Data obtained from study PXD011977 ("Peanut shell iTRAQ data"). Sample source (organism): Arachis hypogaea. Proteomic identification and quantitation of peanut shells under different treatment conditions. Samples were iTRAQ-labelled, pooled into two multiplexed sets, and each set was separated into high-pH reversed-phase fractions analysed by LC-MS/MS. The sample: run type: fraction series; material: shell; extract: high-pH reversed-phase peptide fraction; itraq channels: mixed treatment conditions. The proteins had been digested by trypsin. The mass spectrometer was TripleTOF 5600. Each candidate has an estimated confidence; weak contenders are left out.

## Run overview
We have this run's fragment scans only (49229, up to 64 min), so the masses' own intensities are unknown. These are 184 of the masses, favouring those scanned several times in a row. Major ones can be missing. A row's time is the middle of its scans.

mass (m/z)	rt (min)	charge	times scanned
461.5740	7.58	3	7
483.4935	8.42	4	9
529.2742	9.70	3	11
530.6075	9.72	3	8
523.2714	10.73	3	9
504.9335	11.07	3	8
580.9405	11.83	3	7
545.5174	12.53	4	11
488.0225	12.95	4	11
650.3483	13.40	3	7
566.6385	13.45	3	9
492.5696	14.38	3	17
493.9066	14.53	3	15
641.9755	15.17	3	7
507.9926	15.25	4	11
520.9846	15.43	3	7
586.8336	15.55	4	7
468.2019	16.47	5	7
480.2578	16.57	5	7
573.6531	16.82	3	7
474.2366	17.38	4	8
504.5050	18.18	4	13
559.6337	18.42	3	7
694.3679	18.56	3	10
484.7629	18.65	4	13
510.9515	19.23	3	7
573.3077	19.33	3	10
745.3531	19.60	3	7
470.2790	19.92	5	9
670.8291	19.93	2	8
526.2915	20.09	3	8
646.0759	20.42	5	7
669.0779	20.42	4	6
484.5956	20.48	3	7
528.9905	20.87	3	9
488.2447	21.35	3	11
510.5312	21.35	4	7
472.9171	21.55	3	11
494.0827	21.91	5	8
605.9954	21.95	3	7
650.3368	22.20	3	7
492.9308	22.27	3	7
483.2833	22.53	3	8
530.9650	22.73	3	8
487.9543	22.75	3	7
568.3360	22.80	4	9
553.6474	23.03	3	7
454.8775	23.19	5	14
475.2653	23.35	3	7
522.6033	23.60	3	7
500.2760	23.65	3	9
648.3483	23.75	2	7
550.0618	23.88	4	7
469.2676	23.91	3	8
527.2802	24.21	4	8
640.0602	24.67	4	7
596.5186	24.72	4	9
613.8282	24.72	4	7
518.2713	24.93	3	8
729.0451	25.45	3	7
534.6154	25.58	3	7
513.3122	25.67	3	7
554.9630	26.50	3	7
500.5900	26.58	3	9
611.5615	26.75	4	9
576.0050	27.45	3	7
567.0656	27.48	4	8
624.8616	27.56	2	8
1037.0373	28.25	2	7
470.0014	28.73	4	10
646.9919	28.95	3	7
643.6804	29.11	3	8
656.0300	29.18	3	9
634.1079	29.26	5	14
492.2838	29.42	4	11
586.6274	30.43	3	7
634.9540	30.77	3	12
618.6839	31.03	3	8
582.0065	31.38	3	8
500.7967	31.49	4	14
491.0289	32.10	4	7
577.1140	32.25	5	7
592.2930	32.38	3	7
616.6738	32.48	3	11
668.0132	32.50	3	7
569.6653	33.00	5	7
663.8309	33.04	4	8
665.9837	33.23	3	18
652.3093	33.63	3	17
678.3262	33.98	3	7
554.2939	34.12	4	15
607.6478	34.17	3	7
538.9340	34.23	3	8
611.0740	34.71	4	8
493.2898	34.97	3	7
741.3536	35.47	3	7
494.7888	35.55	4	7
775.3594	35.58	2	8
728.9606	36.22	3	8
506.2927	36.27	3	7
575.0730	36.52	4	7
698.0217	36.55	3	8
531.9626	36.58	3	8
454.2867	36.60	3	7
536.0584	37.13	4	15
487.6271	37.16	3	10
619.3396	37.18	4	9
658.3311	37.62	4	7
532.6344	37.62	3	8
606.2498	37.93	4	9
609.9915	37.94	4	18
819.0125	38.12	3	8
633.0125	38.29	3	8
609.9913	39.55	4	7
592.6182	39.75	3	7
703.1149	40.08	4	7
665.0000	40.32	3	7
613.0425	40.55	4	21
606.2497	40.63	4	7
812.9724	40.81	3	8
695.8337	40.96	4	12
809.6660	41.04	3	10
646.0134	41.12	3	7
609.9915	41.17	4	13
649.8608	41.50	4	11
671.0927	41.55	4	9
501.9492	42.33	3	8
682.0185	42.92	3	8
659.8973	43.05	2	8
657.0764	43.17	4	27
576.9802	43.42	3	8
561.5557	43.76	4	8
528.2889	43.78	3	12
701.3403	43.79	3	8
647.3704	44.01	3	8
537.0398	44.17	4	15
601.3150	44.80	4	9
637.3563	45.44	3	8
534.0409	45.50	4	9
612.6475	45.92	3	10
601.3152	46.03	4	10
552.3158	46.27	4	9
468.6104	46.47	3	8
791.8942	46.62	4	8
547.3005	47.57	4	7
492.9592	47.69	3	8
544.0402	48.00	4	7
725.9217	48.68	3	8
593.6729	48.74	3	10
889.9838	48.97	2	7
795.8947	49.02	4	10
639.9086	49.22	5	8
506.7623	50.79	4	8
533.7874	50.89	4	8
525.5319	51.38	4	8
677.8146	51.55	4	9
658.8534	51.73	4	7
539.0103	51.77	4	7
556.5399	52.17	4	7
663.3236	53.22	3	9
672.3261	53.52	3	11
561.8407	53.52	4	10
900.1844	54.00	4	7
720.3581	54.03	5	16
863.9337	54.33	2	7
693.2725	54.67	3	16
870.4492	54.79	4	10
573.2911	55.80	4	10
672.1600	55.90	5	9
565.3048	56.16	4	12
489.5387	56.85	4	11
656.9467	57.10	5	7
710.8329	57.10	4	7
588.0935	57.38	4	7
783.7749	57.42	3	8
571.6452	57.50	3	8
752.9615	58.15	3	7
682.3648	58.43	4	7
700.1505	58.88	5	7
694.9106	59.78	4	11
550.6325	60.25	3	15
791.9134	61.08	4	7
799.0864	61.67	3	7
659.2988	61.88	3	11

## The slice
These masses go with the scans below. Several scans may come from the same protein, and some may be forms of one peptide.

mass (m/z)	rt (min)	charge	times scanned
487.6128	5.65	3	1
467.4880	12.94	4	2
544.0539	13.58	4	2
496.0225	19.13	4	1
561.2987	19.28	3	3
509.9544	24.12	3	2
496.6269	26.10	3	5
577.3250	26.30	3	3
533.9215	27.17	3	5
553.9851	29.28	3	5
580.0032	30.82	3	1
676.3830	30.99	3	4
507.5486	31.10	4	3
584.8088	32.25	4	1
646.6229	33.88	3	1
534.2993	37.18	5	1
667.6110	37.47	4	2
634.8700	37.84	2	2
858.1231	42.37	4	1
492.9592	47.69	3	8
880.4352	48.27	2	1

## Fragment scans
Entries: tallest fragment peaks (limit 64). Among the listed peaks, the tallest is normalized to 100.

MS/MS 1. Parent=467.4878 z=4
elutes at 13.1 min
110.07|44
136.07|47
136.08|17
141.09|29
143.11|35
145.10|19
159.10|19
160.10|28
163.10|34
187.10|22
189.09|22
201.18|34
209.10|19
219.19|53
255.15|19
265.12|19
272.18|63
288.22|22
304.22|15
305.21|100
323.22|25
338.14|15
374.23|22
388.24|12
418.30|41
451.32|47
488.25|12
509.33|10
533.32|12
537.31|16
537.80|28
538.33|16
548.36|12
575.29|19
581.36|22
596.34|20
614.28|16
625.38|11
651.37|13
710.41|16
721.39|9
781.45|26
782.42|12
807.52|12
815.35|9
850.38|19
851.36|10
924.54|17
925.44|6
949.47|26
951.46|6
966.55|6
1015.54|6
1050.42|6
Ion assignments: [(110.07, "imm(H)"), (136.07, "imm(Y)"), (255.15, "y2-NH3"), (272.18, "y2"), (338.14, "EAH internal"), (418.30, "b1"), (488.25, "y4"), (537.80, "b7 2+"), (575.29, "y5"), (581.36, "b2"), (710.41, "b3"), (781.45, "b4"), (850.38, "y8"), (949.47, "y9")]
Leading candidate: (itraq8)-IYEAHVGMSSSEPR
Probability: 99%

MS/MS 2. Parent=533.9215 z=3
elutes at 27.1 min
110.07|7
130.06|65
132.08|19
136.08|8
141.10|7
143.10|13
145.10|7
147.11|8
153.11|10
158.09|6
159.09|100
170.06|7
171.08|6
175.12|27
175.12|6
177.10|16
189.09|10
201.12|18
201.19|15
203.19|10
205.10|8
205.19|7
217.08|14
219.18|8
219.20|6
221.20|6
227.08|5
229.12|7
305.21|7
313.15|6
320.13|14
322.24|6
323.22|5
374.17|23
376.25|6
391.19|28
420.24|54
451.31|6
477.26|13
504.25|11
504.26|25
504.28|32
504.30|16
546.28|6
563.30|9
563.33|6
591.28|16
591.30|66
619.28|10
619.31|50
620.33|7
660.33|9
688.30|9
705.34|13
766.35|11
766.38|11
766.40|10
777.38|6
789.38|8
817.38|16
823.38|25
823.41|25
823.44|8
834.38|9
Ion assignments: [(158.09, "y1-NH3"), (159.09, "imm(W)"), (175.12, "y1"), (177.10, "GF-CO internal"), (189.09, "SE-CO internal"), (201.12, "IS internal"), (205.10, "GF internal"), (217.08, "SE internal"), (229.12, "DI internal"), (305.21, "cleaved tag"), (320.13, "GFD internal"), (374.17, "y3-NH3"), (391.19, "y3"), (420.24, "b1"), (477.26, "b2"), (504.28, "y4"), (563.30, "a3"), (591.30, "b3"), (619.31, "y5"), (766.38, "y6"), (777.38, "b4"), (817.38, "b5-NH3"), (823.41, "y7"), (834.38, "b5")]
Leading candidate: (itraq8)-DGNWGFDISER
Probability: 99%

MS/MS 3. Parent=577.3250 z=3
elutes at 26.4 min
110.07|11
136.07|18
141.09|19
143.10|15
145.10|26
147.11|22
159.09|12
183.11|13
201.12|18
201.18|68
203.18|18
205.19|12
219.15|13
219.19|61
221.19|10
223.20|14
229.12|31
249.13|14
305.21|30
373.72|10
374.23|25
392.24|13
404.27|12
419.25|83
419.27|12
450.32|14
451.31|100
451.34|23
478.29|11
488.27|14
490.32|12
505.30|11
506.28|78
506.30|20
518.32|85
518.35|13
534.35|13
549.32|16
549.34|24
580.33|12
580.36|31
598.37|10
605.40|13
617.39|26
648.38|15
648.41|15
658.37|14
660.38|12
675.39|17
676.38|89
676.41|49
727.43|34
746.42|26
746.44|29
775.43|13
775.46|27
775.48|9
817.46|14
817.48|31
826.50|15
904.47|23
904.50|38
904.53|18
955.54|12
Ion assignments: [(305.21, "cleaved tag"), (392.24, "b1"), (451.31, "y1"), (488.27, "b2-H2O"), (506.28, "b2"), (549.32, "a3"), (580.36, "y2"), (658.37, "b4-H2O"), (676.38, "b4"), (727.43, "y3"), (775.46, "b5"), (826.50, "y4"), (904.50, "b6"), (955.54, "y5")]
Leading candidate: (itraq8)-SNAVVEVFEK(itraq8)
Probability: 99%

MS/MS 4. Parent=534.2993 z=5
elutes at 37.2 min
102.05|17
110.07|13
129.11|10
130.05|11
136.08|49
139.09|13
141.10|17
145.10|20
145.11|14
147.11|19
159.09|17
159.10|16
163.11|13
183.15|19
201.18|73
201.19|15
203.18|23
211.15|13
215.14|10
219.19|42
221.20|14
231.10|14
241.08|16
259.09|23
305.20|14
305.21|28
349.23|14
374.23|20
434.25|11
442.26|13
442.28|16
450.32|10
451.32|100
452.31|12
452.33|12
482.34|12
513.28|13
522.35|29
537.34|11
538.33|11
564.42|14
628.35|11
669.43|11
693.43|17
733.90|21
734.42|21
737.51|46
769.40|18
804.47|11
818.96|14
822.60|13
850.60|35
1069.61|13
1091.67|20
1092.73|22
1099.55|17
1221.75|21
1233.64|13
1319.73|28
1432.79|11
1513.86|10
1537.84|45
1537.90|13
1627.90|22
Ion assignments: [(102.05, "imm(E)"), (136.08, "imm(Y)"), (305.21, "cleaved tag"), (451.32, "y1"), (482.34, "b3 2+"), (522.35, "y2"), (669.43, "y3"), (737.51, "b1"), (822.60, "a2"), (850.60, "b2"), (1092.73, "b4"), (1221.75, "b5"), (1513.86, "b7"), (1627.90, "b9")]
Leading candidate: (itraq8)-K(itraq8)LIEEYEGGLEEFAK(itraq8)
Probability: 99%

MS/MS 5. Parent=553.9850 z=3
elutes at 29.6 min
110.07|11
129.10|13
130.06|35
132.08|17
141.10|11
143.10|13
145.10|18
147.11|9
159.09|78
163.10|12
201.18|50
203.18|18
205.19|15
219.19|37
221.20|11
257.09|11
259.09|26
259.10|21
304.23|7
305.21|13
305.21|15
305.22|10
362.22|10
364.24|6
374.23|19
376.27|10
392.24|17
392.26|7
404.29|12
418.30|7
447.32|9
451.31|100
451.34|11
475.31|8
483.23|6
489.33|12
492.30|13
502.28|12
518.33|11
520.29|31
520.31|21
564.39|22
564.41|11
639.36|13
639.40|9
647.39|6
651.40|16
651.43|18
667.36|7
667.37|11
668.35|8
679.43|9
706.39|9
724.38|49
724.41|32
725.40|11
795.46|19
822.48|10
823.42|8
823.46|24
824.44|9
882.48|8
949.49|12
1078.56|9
Ion assignments: [(159.09, "imm(W)"), (305.21, "cleaved tag"), (364.24, "a1"), (392.24, "b1"), (451.31, "y1"), (492.30, "a2"), (502.28, "b2-H2O"), (520.31, "b2"), (564.39, "y2"), (639.36, "a3"), (651.43, "y3"), (667.37, "b3"), (706.39, "b4-H2O"), (724.41, "b4"), (795.46, "a5"), (823.46, "b5"), (1078.56, "b7-H2O")]
Leading candidate: (itraq8)-SQFGVWSIK(itraq8)
Probability: 99%

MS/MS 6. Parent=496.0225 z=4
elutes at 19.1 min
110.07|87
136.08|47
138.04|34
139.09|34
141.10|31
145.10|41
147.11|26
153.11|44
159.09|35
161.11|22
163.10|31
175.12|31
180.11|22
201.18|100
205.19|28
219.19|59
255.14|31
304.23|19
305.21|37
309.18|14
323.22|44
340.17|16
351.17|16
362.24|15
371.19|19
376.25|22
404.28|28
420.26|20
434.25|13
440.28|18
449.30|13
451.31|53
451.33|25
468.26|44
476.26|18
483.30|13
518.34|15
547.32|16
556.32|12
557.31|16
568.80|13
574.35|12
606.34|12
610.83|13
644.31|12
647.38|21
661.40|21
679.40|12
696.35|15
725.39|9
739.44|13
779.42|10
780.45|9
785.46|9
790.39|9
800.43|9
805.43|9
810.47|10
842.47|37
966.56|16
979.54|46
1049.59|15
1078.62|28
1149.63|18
Ion assignments: [(110.07, "imm(H)"), (136.08, "imm(Y)"), (305.21, "cleaved tag"), (351.17, "GGHV internal"), (440.28, "a1"), (451.31, "y1"), (468.26, "b1"), (610.83, "b9 2+"), (785.46, "b4"), (842.47, "b5"), (979.54, "b6"), (1078.62, "b7"), (1149.63, "b8")]
Leading candidate: (itraq8)-YIFGGHVAAYM(ox)K(itraq8)
Probability: 99%

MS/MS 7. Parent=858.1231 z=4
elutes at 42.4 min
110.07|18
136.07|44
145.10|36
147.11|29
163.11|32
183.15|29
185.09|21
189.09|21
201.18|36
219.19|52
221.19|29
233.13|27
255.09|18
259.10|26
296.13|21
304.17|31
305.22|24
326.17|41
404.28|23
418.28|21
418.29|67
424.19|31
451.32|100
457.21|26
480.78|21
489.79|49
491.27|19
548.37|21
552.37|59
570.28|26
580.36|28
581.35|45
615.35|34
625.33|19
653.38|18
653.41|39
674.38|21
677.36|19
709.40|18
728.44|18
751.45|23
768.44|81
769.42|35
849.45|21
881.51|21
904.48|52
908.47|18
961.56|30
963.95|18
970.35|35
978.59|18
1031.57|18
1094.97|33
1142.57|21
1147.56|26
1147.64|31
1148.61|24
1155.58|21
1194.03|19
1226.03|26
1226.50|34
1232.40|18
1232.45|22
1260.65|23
Ion assignments: nothing assigned
Leading candidate: unassigned

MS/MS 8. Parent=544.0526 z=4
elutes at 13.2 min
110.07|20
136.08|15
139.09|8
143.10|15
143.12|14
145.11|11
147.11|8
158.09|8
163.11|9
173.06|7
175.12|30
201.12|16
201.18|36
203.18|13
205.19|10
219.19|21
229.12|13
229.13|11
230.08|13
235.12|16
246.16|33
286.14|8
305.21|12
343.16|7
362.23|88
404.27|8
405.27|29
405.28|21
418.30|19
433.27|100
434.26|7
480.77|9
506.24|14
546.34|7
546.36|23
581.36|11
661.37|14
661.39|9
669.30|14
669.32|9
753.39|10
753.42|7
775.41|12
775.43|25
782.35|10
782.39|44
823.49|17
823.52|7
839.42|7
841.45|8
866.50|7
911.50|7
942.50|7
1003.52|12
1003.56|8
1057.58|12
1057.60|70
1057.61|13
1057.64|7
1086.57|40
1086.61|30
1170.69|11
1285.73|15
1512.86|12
Ion assignments: [(110.07, "imm(H)"), (158.09, "y1-NH3"), (175.12, "y1"), (230.08, "DGG internal"), (246.16, "y3 3+"), (286.14, "LDG internal"), (305.21, "cleaved tag"), (343.16, "LDGG internal"), (362.23, "b1"), (405.28, "a2"), (433.27, "b2"), (434.26, "b2 13C"), (480.77, "y5 2+"), (546.36, "b3"), (661.39, "b4"), (775.43, "b6"), (823.49, "y4"), (1003.52, "b8"), (1057.61, "y6"), (1170.69, "y7"), (1285.73, "y8"), (1512.86, "y11")]
Leading candidate: (itraq8)-GALDGGLDIPHSEK(itraq8)R
Probability: 99%

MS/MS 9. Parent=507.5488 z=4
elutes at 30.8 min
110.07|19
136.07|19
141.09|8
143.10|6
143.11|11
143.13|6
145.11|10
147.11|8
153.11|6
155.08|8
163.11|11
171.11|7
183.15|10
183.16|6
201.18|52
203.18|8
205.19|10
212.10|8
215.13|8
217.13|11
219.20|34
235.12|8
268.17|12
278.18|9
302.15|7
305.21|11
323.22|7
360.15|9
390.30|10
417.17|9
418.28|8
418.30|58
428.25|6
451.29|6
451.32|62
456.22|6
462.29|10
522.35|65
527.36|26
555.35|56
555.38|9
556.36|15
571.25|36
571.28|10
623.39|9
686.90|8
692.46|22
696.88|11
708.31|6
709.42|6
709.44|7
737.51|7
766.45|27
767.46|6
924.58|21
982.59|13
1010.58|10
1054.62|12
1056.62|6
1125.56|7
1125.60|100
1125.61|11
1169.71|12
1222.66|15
Ion assignments: [(110.07, "imm(H)"), (155.08, "PG internal"), (171.11, "LG internal"), (212.10, "PGG internal"), (235.12, "HP internal"), (268.17, "PLG internal"), (278.18, "b2 2+"), (302.15, "GPF internal"), (305.21, "cleaved tag"), (360.15, "PFD internal"), (390.30, "a1"), (417.17, "GPFD internal"), (418.30, "b1"), (451.32, "y1"), (456.22, "PGGPF internal"), (522.35, "y2"), (527.36, "a2"), (555.35, "b2"), (571.25, "PGGPFD internal"), (692.46, "y4"), (696.88, "b11 2+"), (709.42, "b4"), (766.45, "b5"), (767.46, "b5 13C"), (982.59, "a7"), (1010.58, "b7"), (1125.60, "b8"), (1222.66, "b9")]
Leading candidate: (itraq8)-LHPGGPFDPLGLAK(itraq8)
Probability: 99%

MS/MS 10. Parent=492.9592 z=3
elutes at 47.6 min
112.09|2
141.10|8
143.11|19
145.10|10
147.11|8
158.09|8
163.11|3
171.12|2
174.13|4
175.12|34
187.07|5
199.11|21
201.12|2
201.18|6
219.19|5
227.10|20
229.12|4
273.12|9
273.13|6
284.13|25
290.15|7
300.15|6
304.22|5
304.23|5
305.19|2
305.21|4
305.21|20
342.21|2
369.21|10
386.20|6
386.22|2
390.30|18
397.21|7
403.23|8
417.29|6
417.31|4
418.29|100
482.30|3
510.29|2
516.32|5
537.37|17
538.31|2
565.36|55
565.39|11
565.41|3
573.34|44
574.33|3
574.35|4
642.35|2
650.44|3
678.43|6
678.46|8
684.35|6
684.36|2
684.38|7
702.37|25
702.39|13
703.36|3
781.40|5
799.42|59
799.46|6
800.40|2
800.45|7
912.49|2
Ion assignments: [(112.09, "imm(R-NH3)"), (158.09, "y1-NH3"), (171.12, "GL internal"), (175.12, "y1"), (187.07, "EG internal"), (199.11, "PE-CO internal"), (201.12, "LD-CO internal"), (227.10, "PE internal"), (229.12, "LD internal"), (273.12, "y2-NH3"), (284.13, "PEG internal"), (290.15, "y2"), (300.15, "EGL internal"), (305.21, "cleaved tag"), (386.20, "y3-NH3"), (390.30, "a1"), (397.21, "LPEG internal"), (403.23, "y3"), (418.29, "b1"), (510.29, "PEGLL internal"), (516.32, "y4"), (537.37, "a2"), (565.36, "b2"), (573.34, "y5"), (574.35, "y5 13C"), (650.44, "a3"), (678.46, "b3"), (684.36, "y6-H2O"), (702.37, "y6"), (781.40, "y7-H2O"), (799.42, "y7"), (912.49, "y8")]
Leading candidate: (itraq8)-IFLPEGLLDR
Probability: 99%

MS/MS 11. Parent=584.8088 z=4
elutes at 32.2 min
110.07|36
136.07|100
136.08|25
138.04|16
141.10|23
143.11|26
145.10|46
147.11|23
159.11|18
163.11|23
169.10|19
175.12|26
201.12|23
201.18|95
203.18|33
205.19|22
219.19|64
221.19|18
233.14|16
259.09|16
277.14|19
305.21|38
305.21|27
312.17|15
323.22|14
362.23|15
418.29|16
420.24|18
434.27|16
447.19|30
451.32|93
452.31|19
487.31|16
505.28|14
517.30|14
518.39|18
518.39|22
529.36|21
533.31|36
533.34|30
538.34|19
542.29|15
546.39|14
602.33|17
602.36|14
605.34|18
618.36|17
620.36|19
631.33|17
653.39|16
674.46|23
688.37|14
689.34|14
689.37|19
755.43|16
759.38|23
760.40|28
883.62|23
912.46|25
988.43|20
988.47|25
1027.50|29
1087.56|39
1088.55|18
Ion assignments: [(110.07, "imm(H)"), (136.07, "imm(Y)"), (175.12, "y1"), (305.21, "cleaved tag"), (312.17, "y2"), (487.31, "b7 2+"), (518.39, "a2"), (529.36, "b2-NH3"), (546.39, "b2"), (674.46, "b4"), (688.37, "y6"), (759.38, "y7"), (988.47, "y9"), (1087.56, "y10"), (1088.55, "y10 13C")]
Leading candidate: K(itraq8)LAGLADLYVNDAFGTAHR
Probability: 75%

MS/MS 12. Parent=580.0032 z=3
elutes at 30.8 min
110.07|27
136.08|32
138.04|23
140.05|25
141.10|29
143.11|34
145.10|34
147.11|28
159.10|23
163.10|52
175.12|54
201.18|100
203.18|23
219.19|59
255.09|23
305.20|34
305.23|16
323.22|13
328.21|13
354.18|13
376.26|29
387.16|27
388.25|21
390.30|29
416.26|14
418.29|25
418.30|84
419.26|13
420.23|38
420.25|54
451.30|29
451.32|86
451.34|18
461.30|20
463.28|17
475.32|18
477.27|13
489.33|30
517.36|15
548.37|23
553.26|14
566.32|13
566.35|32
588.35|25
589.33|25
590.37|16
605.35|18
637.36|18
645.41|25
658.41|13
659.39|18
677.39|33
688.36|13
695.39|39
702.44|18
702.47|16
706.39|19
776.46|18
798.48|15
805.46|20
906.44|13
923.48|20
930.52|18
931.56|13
Ion assignments: [(390.30, "a1"), (418.30, "b1"), (451.32, "y1"), (566.35, "y2"), (645.41, "b3"), (677.39, "y3-H2O"), (695.39, "y3"), (702.44, "b4"), (798.48, "b5-NH3"), (906.44, "y5-NH3"), (923.48, "y5"), (930.52, "b6")]
Leading candidate: (itraq8)-IINGLDLEDK(itraq8)
Probability: 99%

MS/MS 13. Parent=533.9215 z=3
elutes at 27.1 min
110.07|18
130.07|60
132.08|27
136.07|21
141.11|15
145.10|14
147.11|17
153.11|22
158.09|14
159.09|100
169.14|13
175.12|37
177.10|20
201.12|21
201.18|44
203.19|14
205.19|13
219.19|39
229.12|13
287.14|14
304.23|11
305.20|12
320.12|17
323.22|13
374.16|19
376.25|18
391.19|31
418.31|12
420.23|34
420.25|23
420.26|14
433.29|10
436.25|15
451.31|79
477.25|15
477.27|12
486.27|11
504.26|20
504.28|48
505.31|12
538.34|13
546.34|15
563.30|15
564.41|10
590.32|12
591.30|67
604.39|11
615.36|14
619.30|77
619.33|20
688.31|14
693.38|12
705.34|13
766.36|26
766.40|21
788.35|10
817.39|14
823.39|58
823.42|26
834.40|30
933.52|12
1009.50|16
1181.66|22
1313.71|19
Same precursor as scan 2 and at about the same time. The peaks in common include scan 2's b1, b2, b3, b5, y1, y3, y4 and y5.
Ion assignments: [(158.09, "y1-NH3"), (159.09, "imm(W)"), (175.12, "y1"), (201.12, "IS internal"), (229.12, "DI internal"), (287.14, "y2-NH3"), (320.12, "GFD internal"), (374.16, "y3-NH3"), (391.19, "y3"), (420.25, "b1"), (477.25, "b2"), (486.27, "y4-H2O"), (504.28, "y4"), (563.30, "a3"), (591.30, "b3"), (619.30, "y5"), (766.36, "y6"), (817.39, "b5-NH3"), (823.39, "y7"), (834.40, "b5")]
Leading candidate: (itraq8)-DGNWGFDISER
Probability: 99%

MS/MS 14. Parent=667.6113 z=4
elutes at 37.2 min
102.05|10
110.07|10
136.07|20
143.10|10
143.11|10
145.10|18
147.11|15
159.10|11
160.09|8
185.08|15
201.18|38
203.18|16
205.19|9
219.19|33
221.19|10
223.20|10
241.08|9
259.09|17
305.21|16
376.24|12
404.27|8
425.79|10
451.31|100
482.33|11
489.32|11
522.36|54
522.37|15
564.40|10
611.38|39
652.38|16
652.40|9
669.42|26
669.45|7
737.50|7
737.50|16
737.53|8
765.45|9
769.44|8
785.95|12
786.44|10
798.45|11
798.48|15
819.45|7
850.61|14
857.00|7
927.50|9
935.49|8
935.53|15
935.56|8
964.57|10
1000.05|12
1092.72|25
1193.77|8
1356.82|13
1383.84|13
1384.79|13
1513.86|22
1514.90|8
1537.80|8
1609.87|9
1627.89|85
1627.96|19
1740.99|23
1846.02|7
Same neutral mass as scan 4, in a different charge state and at about the same time. The peaks in common include that scan's b2, b3 2+, b4, b7, b9, y1, y2 and y3.
Ion assignments: [(102.05, "imm(E)"), (136.07, "imm(Y)"), (241.08, "EE-H2O internal"), (259.09, "EE internal"), (305.21, "cleaved tag"), (425.79, "b2 2+"), (451.31, "y1"), (482.33, "b3 2+"), (522.36, "y2"), (611.38, "b5 2+"), (652.40, "y3-NH3"), (669.42, "y3"), (737.50, "b1"), (785.95, "b8 2+"), (798.45, "y4"), (850.61, "b2"), (927.50, "y5"), (935.53, "b11 2+"), (1000.05, "b12 2+"), (1092.72, "b4"), (1356.82, "a6"), (1384.79, "b6"), (1513.86, "b7"), (1609.87, "b9-H2O"), (1627.89, "b9"), (1740.99, "b10")]
Leading candidate: (itraq8)-K(itraq8)LIEEYEGGLEEFAK(itraq8)
Probability: 99%

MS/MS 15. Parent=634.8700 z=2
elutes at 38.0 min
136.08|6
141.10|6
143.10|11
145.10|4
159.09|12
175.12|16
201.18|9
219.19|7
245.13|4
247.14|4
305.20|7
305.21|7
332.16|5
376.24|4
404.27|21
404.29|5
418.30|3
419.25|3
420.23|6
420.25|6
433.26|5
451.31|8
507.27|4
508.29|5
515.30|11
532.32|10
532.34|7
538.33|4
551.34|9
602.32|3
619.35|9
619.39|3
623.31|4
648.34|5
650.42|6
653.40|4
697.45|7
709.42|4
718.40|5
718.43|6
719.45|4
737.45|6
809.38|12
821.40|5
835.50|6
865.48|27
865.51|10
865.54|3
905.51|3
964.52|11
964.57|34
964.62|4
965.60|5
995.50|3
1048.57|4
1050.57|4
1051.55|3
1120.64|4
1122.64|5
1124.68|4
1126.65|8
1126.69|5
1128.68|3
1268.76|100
Ion assignments: [(175.12, "y1"), (305.21, "cleaved tag"), (332.16, "SPF internal"), (404.27, "b1"), (433.26, "y7 2+"), (515.30, "y4-NH3"), (532.32, "y4"), (551.34, "b2"), (602.32, "y5-NH3"), (619.35, "y5"), (650.42, "b3"), (718.43, "y6"), (719.45, "b4-H2O"), (737.45, "b4"), (865.48, "y7"), (1268.76, "prec")]
Leading candidate: (itraq8)-VFVSPFLR
Probability: 99%

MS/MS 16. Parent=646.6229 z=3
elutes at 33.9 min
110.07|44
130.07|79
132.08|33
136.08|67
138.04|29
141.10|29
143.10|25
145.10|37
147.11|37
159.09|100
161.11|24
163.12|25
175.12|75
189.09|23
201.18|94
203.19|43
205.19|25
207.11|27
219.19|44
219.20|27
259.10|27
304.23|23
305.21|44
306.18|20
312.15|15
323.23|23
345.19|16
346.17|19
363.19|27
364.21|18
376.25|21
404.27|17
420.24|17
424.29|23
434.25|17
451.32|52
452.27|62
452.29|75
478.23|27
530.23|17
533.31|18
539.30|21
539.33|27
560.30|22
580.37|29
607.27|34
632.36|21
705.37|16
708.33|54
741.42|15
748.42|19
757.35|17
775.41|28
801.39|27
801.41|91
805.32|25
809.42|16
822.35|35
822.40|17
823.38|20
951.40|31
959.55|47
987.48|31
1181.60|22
Ion assignments: [(159.09, "imm(W)"), (175.12, "y1"), (305.21, "cleaved tag"), (345.19, "y3-H2O"), (346.17, "y3-NH3"), (363.19, "y3"), (424.29, "a1"), (452.27, "b1"), (478.23, "y4"), (539.33, "b2"), (607.27, "y5"), (708.33, "y6"), (801.41, "b4"), (805.32, "y7-NH3"), (822.35, "y7"), (951.40, "y8"), (987.48, "b5")]
Leading candidate: (itraq8)-FSFDWENTEDTSR
Probability: 99%

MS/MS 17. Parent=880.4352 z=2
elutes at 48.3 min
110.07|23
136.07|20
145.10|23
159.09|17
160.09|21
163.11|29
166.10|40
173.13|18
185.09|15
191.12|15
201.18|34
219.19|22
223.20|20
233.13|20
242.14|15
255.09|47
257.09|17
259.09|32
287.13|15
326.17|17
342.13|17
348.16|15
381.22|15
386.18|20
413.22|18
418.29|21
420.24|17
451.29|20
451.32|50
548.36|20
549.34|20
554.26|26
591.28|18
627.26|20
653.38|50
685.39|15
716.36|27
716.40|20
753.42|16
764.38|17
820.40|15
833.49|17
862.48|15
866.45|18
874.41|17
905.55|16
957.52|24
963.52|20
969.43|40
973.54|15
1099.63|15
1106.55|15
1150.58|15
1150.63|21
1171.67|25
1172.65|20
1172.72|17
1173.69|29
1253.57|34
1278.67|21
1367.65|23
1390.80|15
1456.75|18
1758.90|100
Ion assignments: nothing assigned
Leading candidate: no peptide assigned

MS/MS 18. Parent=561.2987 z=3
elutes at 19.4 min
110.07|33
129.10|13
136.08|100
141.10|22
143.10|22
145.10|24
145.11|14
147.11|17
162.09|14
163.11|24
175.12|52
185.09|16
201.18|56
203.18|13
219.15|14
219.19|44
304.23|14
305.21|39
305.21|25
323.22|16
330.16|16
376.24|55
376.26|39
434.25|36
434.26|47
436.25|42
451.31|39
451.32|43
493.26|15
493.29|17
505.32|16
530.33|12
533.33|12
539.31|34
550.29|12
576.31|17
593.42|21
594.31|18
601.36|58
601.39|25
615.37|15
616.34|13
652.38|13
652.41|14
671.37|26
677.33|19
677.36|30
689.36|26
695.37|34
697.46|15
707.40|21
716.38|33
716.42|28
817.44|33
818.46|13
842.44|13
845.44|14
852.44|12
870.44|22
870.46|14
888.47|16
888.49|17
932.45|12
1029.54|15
Ion assignments: [(175.12, "y1"), (305.21, "cleaved tag"), (436.25, "b1"), (493.26, "b2"), (530.33, "y4"), (576.31, "b3-H2O"), (594.31, "b3"), (601.36, "y5"), (677.36, "b4-H2O"), (695.37, "b4"), (716.38, "y6"), (817.44, "y7"), (870.46, "y8-H2O"), (888.47, "y8")]
Leading candidate: (itraq8)-MGTTVATN(deam)ALLER
Probability: 99%

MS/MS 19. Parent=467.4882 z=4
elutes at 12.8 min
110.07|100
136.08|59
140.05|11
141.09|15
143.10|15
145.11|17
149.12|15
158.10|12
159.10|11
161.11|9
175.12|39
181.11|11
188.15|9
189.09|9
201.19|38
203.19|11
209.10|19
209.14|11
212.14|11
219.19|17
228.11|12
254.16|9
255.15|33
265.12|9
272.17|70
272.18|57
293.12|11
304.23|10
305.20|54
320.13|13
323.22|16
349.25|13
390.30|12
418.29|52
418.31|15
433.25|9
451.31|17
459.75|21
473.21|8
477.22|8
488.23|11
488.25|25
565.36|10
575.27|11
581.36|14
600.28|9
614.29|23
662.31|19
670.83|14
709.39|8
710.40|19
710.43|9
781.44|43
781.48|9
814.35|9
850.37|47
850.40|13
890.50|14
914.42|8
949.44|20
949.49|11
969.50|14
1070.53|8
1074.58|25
The same precursor as scan 1 and at about the same time. Shared peaks include scan 1's b1, b2, b3, b4, y2, y4 and y8.
Ion assignments: [(110.07, "imm(H)"), (136.08, "imm(Y)"), (158.10, "y1-NH3"), (175.12, "y1"), (209.10, "AH internal"), (254.16, "y2-H2O"), (255.15, "y2-NH3"), (272.17, "y2"), (390.30, "a1"), (418.29, "b1"), (459.75, "b5 2+"), (488.25, "y4"), (575.27, "y5"), (581.36, "b2"), (662.31, "y6"), (710.40, "b3"), (781.44, "b4"), (850.37, "y8"), (949.44, "y9"), (1074.58, "b7")]
Leading candidate: (itraq8)-IYEAHVGMSSSEPR
Probability: 99%

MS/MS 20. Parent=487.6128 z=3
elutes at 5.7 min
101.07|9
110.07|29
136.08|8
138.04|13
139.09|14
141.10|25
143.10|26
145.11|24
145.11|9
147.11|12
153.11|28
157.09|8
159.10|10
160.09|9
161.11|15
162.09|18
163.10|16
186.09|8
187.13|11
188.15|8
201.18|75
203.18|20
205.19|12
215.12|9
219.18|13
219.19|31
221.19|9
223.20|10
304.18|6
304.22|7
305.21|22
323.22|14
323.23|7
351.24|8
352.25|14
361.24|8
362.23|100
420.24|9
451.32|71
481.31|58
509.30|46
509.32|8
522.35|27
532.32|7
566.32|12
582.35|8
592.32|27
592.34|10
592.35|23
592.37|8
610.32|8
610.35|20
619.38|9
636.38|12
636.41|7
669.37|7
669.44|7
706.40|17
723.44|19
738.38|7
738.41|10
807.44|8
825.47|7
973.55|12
Ion assignments: [(101.07, "imm(Q)"), (305.21, "cleaved tag"), (362.23, "b1"), (451.32, "y1"), (481.31, "a2"), (509.30, "b2"), (522.35, "y2"), (582.35, "a3"), (592.34, "b3-H2O"), (610.35, "b3"), (619.38, "y3-NH3"), (636.41, "y3"), (706.40, "y4-NH3"), (723.44, "y4"), (738.41, "b4"), (807.44, "b5-H2O")]
Leading candidate: (itraq8)-GFTQSNAK(itraq8)
Probability: 99%

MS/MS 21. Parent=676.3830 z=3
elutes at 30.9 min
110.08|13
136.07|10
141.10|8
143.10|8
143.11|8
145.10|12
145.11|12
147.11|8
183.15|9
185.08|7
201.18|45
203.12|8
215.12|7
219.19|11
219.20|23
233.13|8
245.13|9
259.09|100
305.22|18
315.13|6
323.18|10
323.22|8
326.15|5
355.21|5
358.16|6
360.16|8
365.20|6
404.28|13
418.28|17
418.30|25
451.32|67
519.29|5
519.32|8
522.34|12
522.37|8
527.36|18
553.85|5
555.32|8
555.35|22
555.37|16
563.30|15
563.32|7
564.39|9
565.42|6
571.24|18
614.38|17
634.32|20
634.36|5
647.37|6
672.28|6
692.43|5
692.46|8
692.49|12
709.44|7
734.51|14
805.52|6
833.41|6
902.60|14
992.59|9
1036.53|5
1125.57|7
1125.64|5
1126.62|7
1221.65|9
The same neutral mass as scan 9, at another charge and at about the same time. The peaks in common include scan 9's b1, b2, b4, b8, y1, y2 and y4.
Ion assignments: [(355.21, "b4 2+"), (418.30, "b1"), (451.32, "y1"), (522.34, "y2"), (527.36, "a2"), (555.35, "b2"), (563.30, "b8 2+"), (571.24, "PGGPFD internal"), (692.46, "y4"), (709.44, "b4"), (805.52, "y5"), (902.60, "y6"), (992.59, "b7-H2O"), (1125.57, "b8")]
Leading candidate: (itraq8)-LHPGGPFDPLGLAK(itraq8)
Probability: 99%

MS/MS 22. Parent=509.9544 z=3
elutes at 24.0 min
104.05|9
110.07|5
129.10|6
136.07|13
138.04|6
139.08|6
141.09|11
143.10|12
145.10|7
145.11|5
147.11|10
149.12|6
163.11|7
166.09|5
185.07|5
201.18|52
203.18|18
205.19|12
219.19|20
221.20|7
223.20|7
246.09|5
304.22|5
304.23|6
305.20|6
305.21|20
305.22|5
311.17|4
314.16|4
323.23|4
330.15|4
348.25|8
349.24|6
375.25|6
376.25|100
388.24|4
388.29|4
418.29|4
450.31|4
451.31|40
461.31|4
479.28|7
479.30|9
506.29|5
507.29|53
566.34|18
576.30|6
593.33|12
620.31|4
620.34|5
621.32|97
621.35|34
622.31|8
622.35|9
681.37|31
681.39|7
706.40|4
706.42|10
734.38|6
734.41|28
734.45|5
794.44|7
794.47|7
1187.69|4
Ion assignments: [(104.05, "imm(M)"), (246.09, "MN internal"), (305.21, "cleaved tag"), (348.25, "a1"), (376.25, "b1"), (451.31, "y1"), (479.30, "a2"), (507.29, "b2"), (566.34, "y2"), (593.33, "a3"), (621.32, "b3"), (681.37, "y3"), (706.42, "a4"), (734.41, "b4"), (794.44, "y4")]
Leading candidate: (itraq8)-AMNLLDDK(itraq8)
Probability: 99%

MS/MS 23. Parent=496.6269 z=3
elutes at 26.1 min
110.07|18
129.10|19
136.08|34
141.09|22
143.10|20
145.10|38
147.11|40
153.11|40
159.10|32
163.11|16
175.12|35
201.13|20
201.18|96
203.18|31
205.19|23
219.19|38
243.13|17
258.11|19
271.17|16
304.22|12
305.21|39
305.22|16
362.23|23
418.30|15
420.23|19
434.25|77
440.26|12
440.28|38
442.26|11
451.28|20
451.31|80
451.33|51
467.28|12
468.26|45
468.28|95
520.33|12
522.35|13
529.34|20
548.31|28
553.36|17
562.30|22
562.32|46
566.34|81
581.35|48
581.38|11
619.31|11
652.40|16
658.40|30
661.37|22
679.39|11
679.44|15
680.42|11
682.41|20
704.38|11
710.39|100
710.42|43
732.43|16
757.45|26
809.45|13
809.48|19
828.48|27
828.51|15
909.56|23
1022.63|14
Ion assignments: [(136.08, "imm(Y)"), (305.21, "cleaved tag"), (440.28, "a1"), (451.31, "y1"), (468.28, "b1"), (553.36, "a2"), (566.34, "y2"), (581.35, "b2"), (679.44, "y3"), (682.41, "a3"), (710.39, "b3"), (809.48, "b4")]
Leading candidate: (itraq8)-YIEVLDK(itraq8)
Probability: 90%

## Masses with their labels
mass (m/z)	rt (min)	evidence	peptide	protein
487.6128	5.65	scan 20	(itraq8)-GFTQSNAK(itraq8)	Activator of Hsp90 ATPase AHSA1-like N-terminal domain-containing protein (A0A444YH54)
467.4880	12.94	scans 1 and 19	(itraq8)-IYEAHVGMSSSEPR	1,4-alpha-glucan-branching enzyme 1, chloroplastic/amyloplastic (A0A445BRM6)
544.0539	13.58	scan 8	(itraq8)-GALDGGLDIPHSEK(itraq8)R	Large ribosomal subunit protein uL18 C-terminal eukaryotes domain-containing protein (A0A445BP56)
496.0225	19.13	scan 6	(itraq8)-YIFGGHVAAYM(ox)K(itraq8)	Large ribosomal subunit protein uL18 C-terminal eukaryotes domain-containing protein (A0A445BP56)
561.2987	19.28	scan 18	(itraq8)-MGTTVATN(deam)ALLER	5-oxoprolinase (A0A445BAM1)
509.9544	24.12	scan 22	(itraq8)-AMNLLDDK(itraq8)	1,4-alpha-glucan-branching enzyme 1, chloroplastic/amyloplastic (A0A445BRM6)
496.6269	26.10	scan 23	(itraq8)-YIEVLDK(itraq8)	SUI1 domain-containing protein (A0A445C052)
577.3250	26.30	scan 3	(itraq8)-SNAVVEVFEK(itraq8)	Probable 6-phosphogluconolactonase (A0A444XRV6)
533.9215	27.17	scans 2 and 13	(itraq8)-DGNWGFDISER	Phosphoglycerate mutase family protein (A0A445EH75)
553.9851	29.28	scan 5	(itraq8)-SQFGVWSIK(itraq8)	1,4-alpha-glucan-branching enzyme 1, chloroplastic/amyloplastic (A0A445BRM6)
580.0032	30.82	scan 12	(itraq8)-IINGLDLEDK(itraq8)	Chlorophyll a-b binding protein, chloroplastic (A0A444YY35)
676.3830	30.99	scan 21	(itraq8)-LHPGGPFDPLGLAK(itraq8)	Chlorophyll a-b binding protein, chloroplastic (A0A444YY35)
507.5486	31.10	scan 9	(itraq8)-LHPGGPFDPLGLAK(itraq8)	Chlorophyll a-b binding protein, chloroplastic (A0A444YY35)
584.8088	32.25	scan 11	K(itraq8)LAGLADLYVNDAFGTAHR (uncertain)	Phosphoglycerate kinase (A0A444Y0J8), if the peptide is right
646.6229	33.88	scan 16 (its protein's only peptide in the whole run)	(itraq8)-FSFDWENTEDTSR	DEAD-box ATP-dependent RNA helicase 21 (A0A445AYA8) (rests on one peptide)
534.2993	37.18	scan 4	(itraq8)-K(itraq8)LIEEYEGGLEEFAK(itraq8)	1,4-alpha-glucan-branching enzyme 1, chloroplastic/amyloplastic (A0A445BRM6)
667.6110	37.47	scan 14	(itraq8)-K(itraq8)LIEEYEGGLEEFAK(itraq8)	1,4-alpha-glucan-branching enzyme 1, chloroplastic/amyloplastic (A0A445BRM6)
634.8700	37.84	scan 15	(itraq8)-VFVSPFLR	Phosphoglycerate mutase family protein (A0A445EH75)
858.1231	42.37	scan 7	unknown	-
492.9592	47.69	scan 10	(itraq8)-IFLPEGLLDR	Chlorophyll a-b binding protein, chloroplastic (A0A444YY35)
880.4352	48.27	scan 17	unknown	-

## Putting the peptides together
- Scans 1, 4, 5, 14, 19 and 22: 4 peptides of 1,4-alpha-glucan-branching enzyme 1, chloroplastic/amyloplastic (Ahy_A08g037742, A0A445BRM6). These scans cover residues 113-127, 172-180, 257-270 and 647-654 of its 856 residues.
- Scans 2, 13 and 15: 2 peptides of Phosphoglycerate mutase family protein (Ahy_A02g009502, A0A445EH75). These scans cover residues 65-72 and 131-141 of its 256 residues.
- Scans 6 and 8: 2 peptides of Large ribosomal subunit protein uL18 C-terminal eukaryotes domain-containing protein (Ahy_A09g046215, A0A445BP56). These scans cover residues 170-184 and 203-214 of its 308 residues.
- Scans 9, 10, 12 and 21: 3 peptides of Chlorophyll a-b binding protein, chloroplastic (Ahy_B05g074170, A0A444YY35). These scans cover residues 110-119 and 231-254 of its 321 residues.